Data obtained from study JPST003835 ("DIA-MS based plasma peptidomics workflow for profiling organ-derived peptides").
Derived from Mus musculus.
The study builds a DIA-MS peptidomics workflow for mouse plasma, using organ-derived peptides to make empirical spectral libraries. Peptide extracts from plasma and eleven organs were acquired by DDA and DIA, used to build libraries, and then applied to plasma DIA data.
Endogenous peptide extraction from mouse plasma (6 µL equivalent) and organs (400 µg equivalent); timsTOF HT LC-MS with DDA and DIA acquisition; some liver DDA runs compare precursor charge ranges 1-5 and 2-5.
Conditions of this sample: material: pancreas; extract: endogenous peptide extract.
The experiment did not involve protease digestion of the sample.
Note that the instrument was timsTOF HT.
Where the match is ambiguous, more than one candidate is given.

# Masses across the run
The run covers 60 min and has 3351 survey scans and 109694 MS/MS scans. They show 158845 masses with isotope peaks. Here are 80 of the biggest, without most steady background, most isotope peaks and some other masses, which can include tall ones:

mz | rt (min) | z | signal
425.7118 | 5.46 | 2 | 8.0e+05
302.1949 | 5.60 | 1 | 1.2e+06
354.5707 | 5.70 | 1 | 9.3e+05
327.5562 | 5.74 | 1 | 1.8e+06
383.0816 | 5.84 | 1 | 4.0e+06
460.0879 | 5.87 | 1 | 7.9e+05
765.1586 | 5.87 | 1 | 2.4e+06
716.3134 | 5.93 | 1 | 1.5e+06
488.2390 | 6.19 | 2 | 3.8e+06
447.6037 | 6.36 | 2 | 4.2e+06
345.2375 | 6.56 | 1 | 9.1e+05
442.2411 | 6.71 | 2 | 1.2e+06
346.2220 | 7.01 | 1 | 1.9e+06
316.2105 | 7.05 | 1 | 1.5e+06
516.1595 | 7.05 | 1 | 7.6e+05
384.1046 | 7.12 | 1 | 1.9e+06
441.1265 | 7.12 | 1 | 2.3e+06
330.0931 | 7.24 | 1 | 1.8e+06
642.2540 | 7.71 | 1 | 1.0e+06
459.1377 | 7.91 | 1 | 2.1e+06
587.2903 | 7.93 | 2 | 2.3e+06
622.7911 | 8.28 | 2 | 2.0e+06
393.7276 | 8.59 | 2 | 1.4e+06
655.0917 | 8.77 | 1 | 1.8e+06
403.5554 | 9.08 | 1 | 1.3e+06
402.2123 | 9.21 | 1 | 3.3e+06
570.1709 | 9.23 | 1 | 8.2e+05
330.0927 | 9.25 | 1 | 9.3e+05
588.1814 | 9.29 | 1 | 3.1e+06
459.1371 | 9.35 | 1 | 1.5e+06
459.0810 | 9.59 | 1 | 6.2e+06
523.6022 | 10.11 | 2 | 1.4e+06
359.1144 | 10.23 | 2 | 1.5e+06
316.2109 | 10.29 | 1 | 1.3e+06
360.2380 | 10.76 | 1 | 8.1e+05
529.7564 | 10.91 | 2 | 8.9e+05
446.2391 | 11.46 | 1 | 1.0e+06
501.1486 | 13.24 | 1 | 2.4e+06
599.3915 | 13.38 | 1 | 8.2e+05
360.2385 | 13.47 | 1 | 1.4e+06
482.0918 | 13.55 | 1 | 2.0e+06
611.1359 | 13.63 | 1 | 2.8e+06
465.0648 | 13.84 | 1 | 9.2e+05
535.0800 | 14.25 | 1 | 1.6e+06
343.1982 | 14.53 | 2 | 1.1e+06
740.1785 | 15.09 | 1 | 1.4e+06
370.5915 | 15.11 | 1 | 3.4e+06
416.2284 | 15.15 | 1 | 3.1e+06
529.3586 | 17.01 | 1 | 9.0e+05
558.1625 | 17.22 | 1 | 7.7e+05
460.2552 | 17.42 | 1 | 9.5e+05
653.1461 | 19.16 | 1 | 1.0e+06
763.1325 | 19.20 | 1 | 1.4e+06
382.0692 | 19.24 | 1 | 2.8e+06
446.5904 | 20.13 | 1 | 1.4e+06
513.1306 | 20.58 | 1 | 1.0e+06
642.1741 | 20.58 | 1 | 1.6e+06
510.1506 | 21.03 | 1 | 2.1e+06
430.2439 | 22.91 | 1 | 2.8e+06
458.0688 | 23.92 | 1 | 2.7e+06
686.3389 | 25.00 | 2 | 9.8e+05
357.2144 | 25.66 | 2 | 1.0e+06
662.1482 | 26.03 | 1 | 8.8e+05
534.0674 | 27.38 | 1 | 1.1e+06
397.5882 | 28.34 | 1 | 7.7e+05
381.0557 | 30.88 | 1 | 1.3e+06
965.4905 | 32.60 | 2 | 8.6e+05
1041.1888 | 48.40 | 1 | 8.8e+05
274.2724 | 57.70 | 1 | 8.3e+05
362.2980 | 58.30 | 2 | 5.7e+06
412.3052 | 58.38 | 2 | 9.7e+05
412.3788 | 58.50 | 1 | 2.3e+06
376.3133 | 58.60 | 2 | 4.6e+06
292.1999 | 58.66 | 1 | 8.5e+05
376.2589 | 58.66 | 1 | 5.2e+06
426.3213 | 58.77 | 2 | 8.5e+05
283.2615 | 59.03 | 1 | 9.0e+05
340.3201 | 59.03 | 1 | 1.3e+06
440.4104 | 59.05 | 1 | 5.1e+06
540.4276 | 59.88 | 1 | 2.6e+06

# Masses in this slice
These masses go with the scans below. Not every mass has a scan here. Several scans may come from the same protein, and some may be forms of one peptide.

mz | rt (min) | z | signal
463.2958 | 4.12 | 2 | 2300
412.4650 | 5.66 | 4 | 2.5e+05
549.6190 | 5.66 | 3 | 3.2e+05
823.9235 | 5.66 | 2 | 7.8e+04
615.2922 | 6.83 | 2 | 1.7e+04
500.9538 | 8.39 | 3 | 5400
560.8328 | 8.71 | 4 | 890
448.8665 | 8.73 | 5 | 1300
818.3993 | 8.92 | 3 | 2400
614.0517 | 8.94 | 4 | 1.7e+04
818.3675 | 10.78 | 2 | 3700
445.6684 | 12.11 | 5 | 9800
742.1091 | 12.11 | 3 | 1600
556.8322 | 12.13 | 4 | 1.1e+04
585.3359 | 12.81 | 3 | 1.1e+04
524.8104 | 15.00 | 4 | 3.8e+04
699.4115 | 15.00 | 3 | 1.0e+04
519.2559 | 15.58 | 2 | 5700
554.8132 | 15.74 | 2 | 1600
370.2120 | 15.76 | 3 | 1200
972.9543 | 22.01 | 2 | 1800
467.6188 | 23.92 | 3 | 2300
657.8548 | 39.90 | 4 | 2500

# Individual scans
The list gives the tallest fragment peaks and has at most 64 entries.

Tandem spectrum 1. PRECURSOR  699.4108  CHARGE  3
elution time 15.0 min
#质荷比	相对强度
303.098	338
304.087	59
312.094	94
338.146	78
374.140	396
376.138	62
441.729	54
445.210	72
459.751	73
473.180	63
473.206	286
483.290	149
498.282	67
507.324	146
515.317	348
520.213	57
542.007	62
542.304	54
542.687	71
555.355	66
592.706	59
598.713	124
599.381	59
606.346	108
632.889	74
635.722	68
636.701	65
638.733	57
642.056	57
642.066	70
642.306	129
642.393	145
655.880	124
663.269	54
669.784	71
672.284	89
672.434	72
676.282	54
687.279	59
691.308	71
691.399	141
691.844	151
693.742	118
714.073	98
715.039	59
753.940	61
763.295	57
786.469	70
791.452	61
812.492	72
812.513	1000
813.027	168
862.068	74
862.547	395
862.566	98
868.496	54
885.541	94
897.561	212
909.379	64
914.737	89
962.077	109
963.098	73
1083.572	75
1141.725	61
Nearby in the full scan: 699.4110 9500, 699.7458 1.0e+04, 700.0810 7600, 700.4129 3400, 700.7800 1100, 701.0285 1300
Call: [+42.0106]-MEAVPEKKKKVATVPGTLK
Match probability: 0.99
Other possibilities: none close
Ions assigned: 303.098: b2, 374.140: b3, 445.210: a4, 473.206: b4, 483.290: int. PEKK, 507.324: y10++, 515.317: y5, 542.304: b9++, 598.713: y17+++, 606.346: b10++, 655.880: b11++, 691.399: b12++, 693.742: prec-NH3+++, 786.469: y8, 791.452: b14++, 812.513: y15++, 868.496: b16++, 885.541: y9, 897.561: y17++, 962.077: y18++, 1083.572: b9, 1141.725: y11

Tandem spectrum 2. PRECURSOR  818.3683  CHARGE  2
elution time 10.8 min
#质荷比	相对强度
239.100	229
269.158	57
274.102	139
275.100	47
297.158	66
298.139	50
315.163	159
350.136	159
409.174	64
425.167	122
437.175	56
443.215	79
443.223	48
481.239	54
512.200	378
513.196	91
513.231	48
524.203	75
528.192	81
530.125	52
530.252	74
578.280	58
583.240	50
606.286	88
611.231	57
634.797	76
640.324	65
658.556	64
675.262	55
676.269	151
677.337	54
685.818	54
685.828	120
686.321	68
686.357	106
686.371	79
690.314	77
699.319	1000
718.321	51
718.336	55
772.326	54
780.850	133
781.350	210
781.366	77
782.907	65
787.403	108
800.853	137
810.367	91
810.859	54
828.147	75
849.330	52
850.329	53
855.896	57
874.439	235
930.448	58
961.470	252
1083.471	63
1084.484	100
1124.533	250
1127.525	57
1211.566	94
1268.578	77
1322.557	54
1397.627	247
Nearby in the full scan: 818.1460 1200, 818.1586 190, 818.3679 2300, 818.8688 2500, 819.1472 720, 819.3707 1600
Call: NSIQSRTSSYSGEYG
Match probability: 0.99
Other possibilities: none close
Ions assigned: 239.100: y2, 274.102: int. SGE, 297.158: b3-H2O, 298.139: b3-NH3, 315.163: b3, 350.136: y3-H2O, 425.167: y4, 443.223: b4, 481.239: b9++, 512.200: y5, 513.231: b5-NH3, 530.252: b5, 606.286: b11++, 634.797: b12++, 675.262: y6, 686.357: b6, 690.314: b13-H2O++, 699.319: b13++, 780.850: b14++, 781.350: b14++ isotope, 787.403: b7, 849.330: y8, 850.329: y8 isotope, 874.439: b8, 961.470: b9, 1124.533: b10, 1211.566: b11, 1268.578: b12, 1397.627: b13

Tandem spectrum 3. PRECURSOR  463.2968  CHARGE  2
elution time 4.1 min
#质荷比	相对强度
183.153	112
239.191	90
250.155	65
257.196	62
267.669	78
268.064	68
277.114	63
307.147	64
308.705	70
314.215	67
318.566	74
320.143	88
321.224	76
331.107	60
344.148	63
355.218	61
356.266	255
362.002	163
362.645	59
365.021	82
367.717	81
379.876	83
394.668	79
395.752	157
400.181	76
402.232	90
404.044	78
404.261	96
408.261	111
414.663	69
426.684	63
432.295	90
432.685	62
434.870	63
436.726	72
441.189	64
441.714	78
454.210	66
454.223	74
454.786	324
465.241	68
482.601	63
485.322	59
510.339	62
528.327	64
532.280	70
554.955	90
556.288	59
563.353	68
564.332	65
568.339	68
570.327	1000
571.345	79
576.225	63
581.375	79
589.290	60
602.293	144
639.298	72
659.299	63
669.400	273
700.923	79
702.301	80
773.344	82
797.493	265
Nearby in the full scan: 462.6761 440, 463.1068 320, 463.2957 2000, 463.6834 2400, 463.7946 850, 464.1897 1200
Call: KKVPAGPKT
Match probability: 0.99
Other possibilities: none close
Ions assigned: 257.196: b2, 356.266: b3, 402.232: y4, 454.786: prec-NH3++, 570.327: y6, 581.375: b6, 669.400: y7, 797.493: y8

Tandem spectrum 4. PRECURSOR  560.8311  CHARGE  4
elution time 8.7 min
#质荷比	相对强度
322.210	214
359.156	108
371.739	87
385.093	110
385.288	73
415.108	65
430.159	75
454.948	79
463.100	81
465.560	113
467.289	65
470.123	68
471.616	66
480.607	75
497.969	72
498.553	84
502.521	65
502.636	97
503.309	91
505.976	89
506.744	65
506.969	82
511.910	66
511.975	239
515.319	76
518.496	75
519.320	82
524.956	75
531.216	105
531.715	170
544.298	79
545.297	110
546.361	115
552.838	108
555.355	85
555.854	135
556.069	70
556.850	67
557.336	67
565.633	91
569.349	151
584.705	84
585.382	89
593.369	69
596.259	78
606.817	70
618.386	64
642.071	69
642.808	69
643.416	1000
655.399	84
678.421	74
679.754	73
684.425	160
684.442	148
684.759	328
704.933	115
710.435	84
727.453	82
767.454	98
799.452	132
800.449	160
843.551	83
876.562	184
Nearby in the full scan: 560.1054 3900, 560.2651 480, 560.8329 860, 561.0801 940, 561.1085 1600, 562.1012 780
Call: [+42.0106]-M[+15.9949]EAVPEKKKKVATVPGTLKK
Match probability: 0.90
Other possibilities: none close
Ions assigned: 322.210: y6++, 371.739: y7++, 546.361: y5, 584.705: y16+++, 643.416: y6, 684.425: y19+++, 684.759: y19+++ isotope, 799.452: b14++, 876.562: y16++

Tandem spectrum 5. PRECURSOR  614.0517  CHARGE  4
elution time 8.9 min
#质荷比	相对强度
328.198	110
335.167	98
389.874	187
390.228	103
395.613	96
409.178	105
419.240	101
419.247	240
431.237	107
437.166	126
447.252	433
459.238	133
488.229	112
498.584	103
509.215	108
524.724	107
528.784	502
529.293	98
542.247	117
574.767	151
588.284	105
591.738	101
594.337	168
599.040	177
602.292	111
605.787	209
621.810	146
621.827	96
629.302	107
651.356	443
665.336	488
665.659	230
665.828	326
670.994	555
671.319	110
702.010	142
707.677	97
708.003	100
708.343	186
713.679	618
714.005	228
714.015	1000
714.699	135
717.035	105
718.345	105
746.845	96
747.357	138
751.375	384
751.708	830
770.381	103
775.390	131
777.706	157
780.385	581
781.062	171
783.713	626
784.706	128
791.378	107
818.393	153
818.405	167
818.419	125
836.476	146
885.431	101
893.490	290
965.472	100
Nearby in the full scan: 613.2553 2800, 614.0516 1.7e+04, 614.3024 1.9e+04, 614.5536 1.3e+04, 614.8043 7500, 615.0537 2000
Call: NSIQSRTSSYSGEYGGKGGKRFS
Match probability: 0.99
Other possibilities: none close
Ions assigned: 335.167: b6-NH3++, 390.228: y7++, 437.166: int. YSGE, 447.252: y9++, 528.784: y10++, 594.337: y5, 621.810: y12++, 651.356: y6, 665.336: y13++, 670.994: y19+++, 713.679: y20+++, 714.015: y20+++ isotope, 751.375: y21+++, 751.708: y21+++ isotope, 770.381: b7-NH3, 780.385: y22+++, 818.405: prec+++, 836.476: y8, 893.490: y9

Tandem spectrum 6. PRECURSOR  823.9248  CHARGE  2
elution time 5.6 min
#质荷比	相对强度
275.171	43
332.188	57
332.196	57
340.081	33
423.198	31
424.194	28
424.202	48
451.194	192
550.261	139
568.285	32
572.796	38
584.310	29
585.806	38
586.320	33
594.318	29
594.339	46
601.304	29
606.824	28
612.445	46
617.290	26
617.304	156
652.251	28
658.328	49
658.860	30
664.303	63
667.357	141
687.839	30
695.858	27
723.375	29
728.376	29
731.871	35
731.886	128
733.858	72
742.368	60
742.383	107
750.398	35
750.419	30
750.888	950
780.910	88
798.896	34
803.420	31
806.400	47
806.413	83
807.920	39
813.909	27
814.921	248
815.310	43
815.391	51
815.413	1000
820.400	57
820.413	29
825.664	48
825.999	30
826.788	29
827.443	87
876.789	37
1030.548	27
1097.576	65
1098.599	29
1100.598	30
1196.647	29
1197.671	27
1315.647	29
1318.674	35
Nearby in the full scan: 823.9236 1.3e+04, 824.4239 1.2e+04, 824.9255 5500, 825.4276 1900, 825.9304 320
Call: SPEHVNRPINGNGKQ
Match probability: 0.99
Other possibilities: none close
Ions assigned: 275.171: y2, 332.196: y3, 423.198: a4, 451.194: b4, 550.261: b5, 572.796: b10++, 601.304: b11++, 617.304: y6, 658.328: b12++, 664.303: b6, 667.357: y12++, 723.375: y13-NH3++, 731.886: y13++, 742.368: b14-NH3++, 750.888: b14++, 814.921: prec-H2O++, 815.413: prec-NH3++, 820.400: b7, 827.443: y8, 1030.548: b9, 1097.576: y10, 1196.647: y11, 1315.647: b12

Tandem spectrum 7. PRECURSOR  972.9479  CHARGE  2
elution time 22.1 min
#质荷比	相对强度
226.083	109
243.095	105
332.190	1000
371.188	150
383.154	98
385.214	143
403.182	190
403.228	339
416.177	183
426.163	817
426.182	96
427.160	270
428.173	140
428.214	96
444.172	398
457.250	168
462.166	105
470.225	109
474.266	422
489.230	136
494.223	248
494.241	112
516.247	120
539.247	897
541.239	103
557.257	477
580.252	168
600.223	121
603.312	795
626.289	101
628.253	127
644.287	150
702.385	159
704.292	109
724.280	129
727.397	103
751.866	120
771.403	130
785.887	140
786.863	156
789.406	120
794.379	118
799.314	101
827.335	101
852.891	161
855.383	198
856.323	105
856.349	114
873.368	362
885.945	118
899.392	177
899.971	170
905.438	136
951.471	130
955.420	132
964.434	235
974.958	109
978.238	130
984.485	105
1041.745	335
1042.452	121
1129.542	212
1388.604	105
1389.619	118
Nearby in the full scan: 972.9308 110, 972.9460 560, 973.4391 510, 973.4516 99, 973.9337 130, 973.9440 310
Call: [+42.0106]-AENSLSDGGPADSVEAAKNA
Match probability: 0.99
Other possibilities: none close
Ions assigned: 243.095: b2, 332.190: y3, 403.182: int. SLSD, 403.228: y4, 416.177: a4, 426.163: b4-H2O, 444.172: b4, 470.225: int. PADSV, 474.266: y5, 539.247: b5-H2O, 557.257: b5, 603.312: y6, 626.289: b6-H2O, 644.287: b6, 702.385: y7, 771.403: y8-H2O, 789.406: y8, 799.314: b8-NH3, 856.323: b9-NH3, 873.368: b9, 964.434: prec-NH3++, 1129.542: y12, 1388.604: y15, 1389.619: y15 isotope

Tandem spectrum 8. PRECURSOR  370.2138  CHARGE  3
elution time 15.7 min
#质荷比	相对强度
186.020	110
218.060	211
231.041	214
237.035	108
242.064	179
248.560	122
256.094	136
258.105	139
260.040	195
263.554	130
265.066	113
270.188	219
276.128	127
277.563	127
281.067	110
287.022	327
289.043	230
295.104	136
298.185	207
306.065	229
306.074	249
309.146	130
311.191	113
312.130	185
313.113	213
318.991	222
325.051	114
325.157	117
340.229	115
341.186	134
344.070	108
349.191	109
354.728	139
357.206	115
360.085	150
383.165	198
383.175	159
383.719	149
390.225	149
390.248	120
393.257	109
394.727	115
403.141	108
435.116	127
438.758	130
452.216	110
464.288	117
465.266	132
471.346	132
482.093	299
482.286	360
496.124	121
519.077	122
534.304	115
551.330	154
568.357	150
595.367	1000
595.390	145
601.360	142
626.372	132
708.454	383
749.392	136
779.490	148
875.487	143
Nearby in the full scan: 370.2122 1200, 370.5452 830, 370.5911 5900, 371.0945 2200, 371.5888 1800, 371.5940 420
Call: QSNAILRHLG
Match probability: 0.90
Other possibilities: none close
Ions assigned: 298.185: y5++, 312.130: b3-H2O, 313.113: b3-NH3, 354.728: y6++, 383.165: b4-H2O, 383.719: b7-NH3++, 390.248: y7++, 438.758: y8-NH3++, 465.266: y4-NH3, 482.286: y4, 595.367: y5, 708.454: y6, 779.490: y7

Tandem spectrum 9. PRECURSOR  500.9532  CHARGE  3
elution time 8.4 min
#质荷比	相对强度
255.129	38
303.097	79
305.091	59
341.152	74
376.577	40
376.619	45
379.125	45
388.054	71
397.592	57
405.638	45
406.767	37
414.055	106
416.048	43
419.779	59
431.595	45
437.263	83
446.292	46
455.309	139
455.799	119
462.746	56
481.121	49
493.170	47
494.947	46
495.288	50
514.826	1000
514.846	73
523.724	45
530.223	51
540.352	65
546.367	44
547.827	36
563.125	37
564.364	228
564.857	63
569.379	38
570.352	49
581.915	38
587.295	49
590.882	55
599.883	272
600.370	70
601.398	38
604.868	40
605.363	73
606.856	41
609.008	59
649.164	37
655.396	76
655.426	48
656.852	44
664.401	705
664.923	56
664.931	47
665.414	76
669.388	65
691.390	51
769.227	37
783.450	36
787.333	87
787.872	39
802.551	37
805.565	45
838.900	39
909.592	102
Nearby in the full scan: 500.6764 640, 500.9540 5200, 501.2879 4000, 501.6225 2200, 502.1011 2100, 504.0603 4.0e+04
Against scan 1, the neutral mass is about 595.37 Da lighter. Recurring here: that scan's b2 and b12++. Moved by the same mass, divided by the ion's charge: that scan's y15++ to 514.826 (y9++ here), y17++ to 599.883 (y11++ here), y18++ to 664.401 (y12++ here).
Call: [+42.0106]-MEAVPEKKKKVAT
Match probability: 0.99
Other possibilities: none close
Ions assigned: 303.097: b2, 376.577: y10+++, 494.947: prec-H2O+++, 495.288: prec-NH3+++, 514.826: y9++, 546.367: y5, 564.364: y10++, 590.882: y11-H2O++, 599.883: y11++, 655.396: y12-H2O++, 664.401: y12++, 691.390: b12++, 802.551: y7

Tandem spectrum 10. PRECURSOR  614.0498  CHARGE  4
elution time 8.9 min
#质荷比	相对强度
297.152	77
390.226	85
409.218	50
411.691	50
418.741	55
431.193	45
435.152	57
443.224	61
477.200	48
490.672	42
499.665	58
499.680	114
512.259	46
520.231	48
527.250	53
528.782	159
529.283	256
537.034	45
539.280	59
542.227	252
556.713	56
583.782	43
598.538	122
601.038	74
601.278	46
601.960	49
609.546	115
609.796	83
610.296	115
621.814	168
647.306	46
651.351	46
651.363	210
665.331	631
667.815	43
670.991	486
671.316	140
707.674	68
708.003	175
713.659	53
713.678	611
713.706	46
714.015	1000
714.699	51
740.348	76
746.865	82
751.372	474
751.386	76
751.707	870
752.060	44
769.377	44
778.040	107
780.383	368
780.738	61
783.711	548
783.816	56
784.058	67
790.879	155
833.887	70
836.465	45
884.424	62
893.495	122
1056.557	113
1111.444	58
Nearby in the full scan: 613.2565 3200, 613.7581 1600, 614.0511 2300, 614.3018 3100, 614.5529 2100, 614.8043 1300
Same precursor as scan 5 and at about the same time. The peaks in common include scan 5's y9, y10++, y12++, y13++, y19+++, y20+++, y21+++ and y22+++.
Call: NSIQSRTSSYSGEYGGKGGKRFS
Match probability: 0.99
Other possibilities: none close
Ions assigned: 297.152: b3-H2O, 390.226: y7++, 409.218: y3, 418.741: y8++, 443.224: b4, 527.250: y15+++, 528.782: y10++, 609.546: prec-H2O++++, 609.796: prec-NH3++++, 621.814: y12++, 651.363: y6, 665.331: y13++, 670.991: y19+++, 713.678: y20+++, 714.015: y20+++ isotope, 746.865: y14++, 751.372: y21+++, 751.707: y21+++ isotope, 780.383: y22+++, 833.887: y16++, 836.465: y8, 884.424: y17++, 893.495: y9, 1056.557: y10

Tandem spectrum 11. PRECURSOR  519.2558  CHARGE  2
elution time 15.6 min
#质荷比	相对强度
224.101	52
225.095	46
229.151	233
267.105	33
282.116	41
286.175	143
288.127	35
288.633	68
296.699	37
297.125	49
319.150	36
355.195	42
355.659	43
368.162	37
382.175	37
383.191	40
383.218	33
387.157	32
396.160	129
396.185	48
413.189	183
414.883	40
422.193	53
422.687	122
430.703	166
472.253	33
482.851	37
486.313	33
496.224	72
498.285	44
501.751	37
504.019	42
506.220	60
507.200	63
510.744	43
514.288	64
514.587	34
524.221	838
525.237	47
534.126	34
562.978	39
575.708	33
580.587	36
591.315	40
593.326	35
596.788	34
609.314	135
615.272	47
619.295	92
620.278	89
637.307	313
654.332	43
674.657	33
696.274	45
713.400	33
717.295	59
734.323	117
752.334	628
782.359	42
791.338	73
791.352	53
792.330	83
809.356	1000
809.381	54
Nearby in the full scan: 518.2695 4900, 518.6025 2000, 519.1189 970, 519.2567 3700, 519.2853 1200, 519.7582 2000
Call: HSGNQLDGPI
Match probability: 0.99
Other possibilities: none close
Ions assigned: 225.095: b2, 229.151: y2, 282.116: b3, 286.175: y3, 319.150: b6++, 368.162: b7-NH3++, 383.191: y4-H2O, 396.160: b4, 496.224: a5, 506.220: b5-H2O, 507.200: b5-NH3, 510.744: prec-NH3++, 514.288: y5, 524.221: b5, 619.295: b6-H2O, 620.278: b6-NH3, 637.307: b6, 734.323: b7-H2O, 752.334: b7, 791.338: b8-H2O, 792.330: b8-NH3, 809.356: b8

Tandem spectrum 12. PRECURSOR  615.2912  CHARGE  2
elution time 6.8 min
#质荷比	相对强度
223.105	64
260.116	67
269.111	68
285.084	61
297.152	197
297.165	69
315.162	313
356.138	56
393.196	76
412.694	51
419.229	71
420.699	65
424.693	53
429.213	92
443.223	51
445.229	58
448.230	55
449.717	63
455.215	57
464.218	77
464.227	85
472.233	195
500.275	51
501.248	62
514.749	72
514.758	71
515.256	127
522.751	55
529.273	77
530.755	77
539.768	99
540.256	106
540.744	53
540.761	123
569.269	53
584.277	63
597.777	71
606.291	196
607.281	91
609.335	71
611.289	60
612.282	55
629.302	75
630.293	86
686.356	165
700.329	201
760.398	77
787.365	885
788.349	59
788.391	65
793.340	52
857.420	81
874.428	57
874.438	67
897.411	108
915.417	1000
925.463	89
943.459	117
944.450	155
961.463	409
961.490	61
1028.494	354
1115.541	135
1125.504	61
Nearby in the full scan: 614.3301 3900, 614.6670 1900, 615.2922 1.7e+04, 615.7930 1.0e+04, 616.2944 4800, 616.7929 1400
Compared with scan 2, this peptide measures about 406.15 Da lighter. Recurring here: scan 2's b3, b4, b6, b8 and b9. Moved by the same mass: that scan's y6 to 269.111 (y2 here).
Call: NSIQSRTSSYS
Match probability: 0.99
Other possibilities: none close
Ions assigned: 269.111: y2, 297.152: b3-H2O, 315.162: b3, 429.213: b8-NH3++, 443.223: b4, 472.233: b9-H2O++, 514.758: y9++, 606.291: prec-H2O++, 686.356: b6, 700.329: y6, 787.365: y7, 857.420: b8-NH3, 874.438: b8, 897.411: y8-H2O, 915.417: y8, 943.459: b9-H2O, 944.450: b9-NH3, 961.463: b9, 1028.494: y9, 1115.541: y10

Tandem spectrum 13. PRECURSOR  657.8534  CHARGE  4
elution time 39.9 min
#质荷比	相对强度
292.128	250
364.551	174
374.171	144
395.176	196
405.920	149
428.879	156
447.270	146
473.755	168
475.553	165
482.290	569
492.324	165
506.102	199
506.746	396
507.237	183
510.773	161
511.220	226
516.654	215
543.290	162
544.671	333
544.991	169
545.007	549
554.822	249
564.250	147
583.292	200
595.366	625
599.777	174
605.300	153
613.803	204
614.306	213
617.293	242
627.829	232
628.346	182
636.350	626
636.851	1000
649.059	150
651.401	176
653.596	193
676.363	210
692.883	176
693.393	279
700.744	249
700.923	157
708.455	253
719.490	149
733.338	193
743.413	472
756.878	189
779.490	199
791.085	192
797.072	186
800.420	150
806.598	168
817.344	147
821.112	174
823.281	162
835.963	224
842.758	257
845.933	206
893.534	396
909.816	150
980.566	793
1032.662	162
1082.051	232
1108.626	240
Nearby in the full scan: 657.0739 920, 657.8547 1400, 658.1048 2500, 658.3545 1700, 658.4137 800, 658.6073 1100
Compared with scan 8, the neutral mass is about 1519.76 Da heavier. Shared peaks include that scan's y4, y5, y6 and y7.
Call: QLPKFEDGDLTLYQSNAILRHLG
Match probability: 0.90
Other possibilities: none close
Ions assigned: 447.270: y8++, 482.290: y4, 506.746: b9-H2O++, 507.237: b9-NH3++, 554.822: y10++, 595.366: y5, 613.803: b11-H2O++, 614.306: b11-NH3++, 617.293: int. PKFED, 627.829: y11-NH3++, 636.350: y11++, 653.596: prec-NH3++++, 692.883: y12++, 708.455: y6, 743.413: b6, 779.490: y7, 893.534: y8, 980.566: y9, 1108.626: y10

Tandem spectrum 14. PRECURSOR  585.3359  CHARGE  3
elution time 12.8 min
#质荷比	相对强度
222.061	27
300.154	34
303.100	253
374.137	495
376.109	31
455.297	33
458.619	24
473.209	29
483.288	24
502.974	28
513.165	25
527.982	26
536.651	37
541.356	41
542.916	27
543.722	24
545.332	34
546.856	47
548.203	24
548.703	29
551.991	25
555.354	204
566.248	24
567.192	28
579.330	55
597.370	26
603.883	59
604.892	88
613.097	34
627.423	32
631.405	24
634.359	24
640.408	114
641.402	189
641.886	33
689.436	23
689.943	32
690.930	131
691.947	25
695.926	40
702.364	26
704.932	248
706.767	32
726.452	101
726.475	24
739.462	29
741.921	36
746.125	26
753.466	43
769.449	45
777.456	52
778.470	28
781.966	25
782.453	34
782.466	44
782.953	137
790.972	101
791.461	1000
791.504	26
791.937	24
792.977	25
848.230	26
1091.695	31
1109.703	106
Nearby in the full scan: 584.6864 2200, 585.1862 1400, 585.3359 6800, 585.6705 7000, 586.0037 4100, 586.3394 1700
Compared with scan 9, the neutral mass is about 253.15 Da heavier. Recurring here: scan 9's b2. Shifted by that mass, divided by the ion's charge: that scan's y9++ to 641.402 (y12++ here), y10++ to 690.930 (y13++ here), y11++ to 726.452 (y14++ here), y12++ to 790.972 (y15++ here).
Call: [+42.0106]-MEAVPEKKKKVATVPG
Match probability: 0.90
Other possibilities: none close
Ions assigned: 300.154: int. EAV, 303.100: b2, 374.137: b3, 455.297: y9-H2O++, 473.209: b4, 579.330: prec-H2O+++, 641.402: y12++, 690.930: y13++, 726.452: y14++, 741.921: b13++, 781.966: y15-H2O++, 782.453: b14-H2O++, 782.466: y8-NH3, 782.953: b14-NH3++, 790.972: y15++, 791.461: b14++

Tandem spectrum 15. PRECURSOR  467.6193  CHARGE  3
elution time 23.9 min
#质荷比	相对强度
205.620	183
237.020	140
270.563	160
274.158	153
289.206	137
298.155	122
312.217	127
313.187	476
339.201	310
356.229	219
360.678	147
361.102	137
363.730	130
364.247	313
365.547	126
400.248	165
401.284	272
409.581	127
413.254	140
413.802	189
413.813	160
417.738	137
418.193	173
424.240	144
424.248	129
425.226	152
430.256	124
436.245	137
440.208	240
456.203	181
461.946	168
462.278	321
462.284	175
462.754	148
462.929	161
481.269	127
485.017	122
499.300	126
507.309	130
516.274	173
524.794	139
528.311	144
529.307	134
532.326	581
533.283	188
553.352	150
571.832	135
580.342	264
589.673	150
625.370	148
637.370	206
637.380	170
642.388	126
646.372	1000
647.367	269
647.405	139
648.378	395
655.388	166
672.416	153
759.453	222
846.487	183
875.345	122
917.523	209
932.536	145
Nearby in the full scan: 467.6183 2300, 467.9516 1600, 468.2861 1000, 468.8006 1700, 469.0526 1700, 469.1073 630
Call: KLNKASINMLRI
Match probability: 0.99
Other possibilities: none close
Ions assigned: 313.187: b6-NH3++, 339.201: b3-NH3, 356.229: b3, 401.284: y3, 461.946: prec-NH3+++, 462.284: prec-NH3+++ isotope, 532.326: y4, 580.342: y10++, 625.370: b6-NH3, 642.388: b6, 646.372: y5, 759.453: y6, 846.487: y7, 917.523: y8

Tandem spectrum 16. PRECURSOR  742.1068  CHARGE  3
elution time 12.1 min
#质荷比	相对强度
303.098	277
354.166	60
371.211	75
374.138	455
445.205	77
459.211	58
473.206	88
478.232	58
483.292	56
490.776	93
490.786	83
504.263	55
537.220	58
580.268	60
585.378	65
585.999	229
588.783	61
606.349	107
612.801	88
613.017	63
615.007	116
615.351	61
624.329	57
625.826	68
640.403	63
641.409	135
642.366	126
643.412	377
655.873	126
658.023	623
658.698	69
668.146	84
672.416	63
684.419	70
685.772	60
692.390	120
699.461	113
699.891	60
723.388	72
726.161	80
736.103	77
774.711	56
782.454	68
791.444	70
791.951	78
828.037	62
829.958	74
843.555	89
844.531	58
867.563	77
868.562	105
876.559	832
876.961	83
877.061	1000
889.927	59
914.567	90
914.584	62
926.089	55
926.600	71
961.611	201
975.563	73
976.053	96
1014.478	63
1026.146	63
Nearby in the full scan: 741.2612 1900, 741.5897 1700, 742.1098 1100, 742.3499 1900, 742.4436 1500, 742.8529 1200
Against scan 4, the neutral mass is about 16.00 Da lighter. Recurring here: that scan's y6, y16++ and y19+++. Shifted by that mass, divided by the ion's charge: scan 4's b14++ to 791.444.
Call: [+42.0106]-MEAVPEKKKKVATVPGTLKK
Match probability: 0.99
Other possibilities: none close
Ions assigned: 303.098: b2, 374.138: b3, 473.206: b4, 483.292: int. PEKK, 606.349: b10++, 641.409: y18+++, 643.412: y6, 655.873: b11++, 684.419: y19+++, 699.461: y13++, 736.103: prec-H2O+++, 782.454: b14-H2O++, 791.444: b14++, 791.951: b14++ isotope, 828.037: y15++, 867.563: y16-H2O++, 876.559: y16++, 877.061: y16++ isotope, 914.567: y9, 926.089: y17++, 961.611: y18++, 975.563: b18++, 1026.146: y19++

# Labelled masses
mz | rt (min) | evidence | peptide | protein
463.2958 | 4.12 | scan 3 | KKVPAGPKT | Rpl7
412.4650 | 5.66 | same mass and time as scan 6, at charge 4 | SPEHVNRPINGNGKQ | Gstp1 (or a close relative)
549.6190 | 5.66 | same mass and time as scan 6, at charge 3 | SPEHVNRPINGNGKQ | Gstp1 (or a close relative)
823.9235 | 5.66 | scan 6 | SPEHVNRPINGNGKQ | Gstp1 (or a close relative)
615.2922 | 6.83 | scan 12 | NSIQSRTSSYS | Zg16
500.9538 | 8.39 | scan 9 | [+42.0106]-MEAVPEKKKKVAT | Rpl7
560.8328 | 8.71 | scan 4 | [+42.0106]-M[+15.9949]EAVPEKKKKVATVPGTLKK | Rpl7
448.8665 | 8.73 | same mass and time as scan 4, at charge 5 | [+42.0106]-M[+15.9949]EAVPEKKKKVATVPGTLKK | Rpl7
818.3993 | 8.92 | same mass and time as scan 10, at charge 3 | NSIQSRTSSYSGEYGGKGGKRFS | Zg16
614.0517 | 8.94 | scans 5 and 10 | NSIQSRTSSYSGEYGGKGGKRFS | Zg16
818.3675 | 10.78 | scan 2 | NSIQSRTSSYSGEYG | Zg16
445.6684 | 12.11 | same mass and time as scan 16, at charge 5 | [+42.0106]-MEAVPEKKKKVATVPGTLKK | Rpl7
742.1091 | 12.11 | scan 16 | [+42.0106]-MEAVPEKKKKVATVPGTLKK | Rpl7
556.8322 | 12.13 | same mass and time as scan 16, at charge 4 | [+42.0106]-MEAVPEKKKKVATVPGTLKK | Rpl7
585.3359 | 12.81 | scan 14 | [+42.0106]-MEAVPEKKKKVATVPG | Rpl7
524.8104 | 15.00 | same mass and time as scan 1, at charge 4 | [+42.0106]-MEAVPEKKKKVATVPGTLK | Rpl7
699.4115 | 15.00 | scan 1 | [+42.0106]-MEAVPEKKKKVATVPGTLK | Rpl7
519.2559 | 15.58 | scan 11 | HSGNQLDGPI | Zg16
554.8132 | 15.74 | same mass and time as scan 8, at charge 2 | QSNAILRHLG | Gstp1 (or a close relative)
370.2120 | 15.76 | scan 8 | QSNAILRHLG | Gstp1 (or a close relative)
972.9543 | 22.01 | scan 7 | [+42.0106]-AENSLSDGGPADSVEAAKNA | Nap1l4
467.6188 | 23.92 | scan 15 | KLNKASINMLRI | Rpl7
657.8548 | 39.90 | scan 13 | QLPKFEDGDLTLYQSNAILRHLG | Gstp1 (or a close relative)

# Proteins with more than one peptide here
- Scans 1, 3, 4, 9, 14, 15 and 16: 6 peptides of Large ribosomal subunit protein uL30 (Rpl7, P14148). These scans cover residues 1-28 and 146-157 of its 270 residues.
- Scans 2, 5, 10, 11 and 12: 4 peptides of Zymogen granule membrane protein 16 (Zg16, Q8K0C5). These scans cover residues 17-49 of its 167 residues.
- Scans 6, 8 and 13: 3 peptides of Glutathione S-transferase P 1 (Gstp1, P19157). These scans cover residues 52-74 and 196-210 of its 210 residues. Each could also come from a close relative.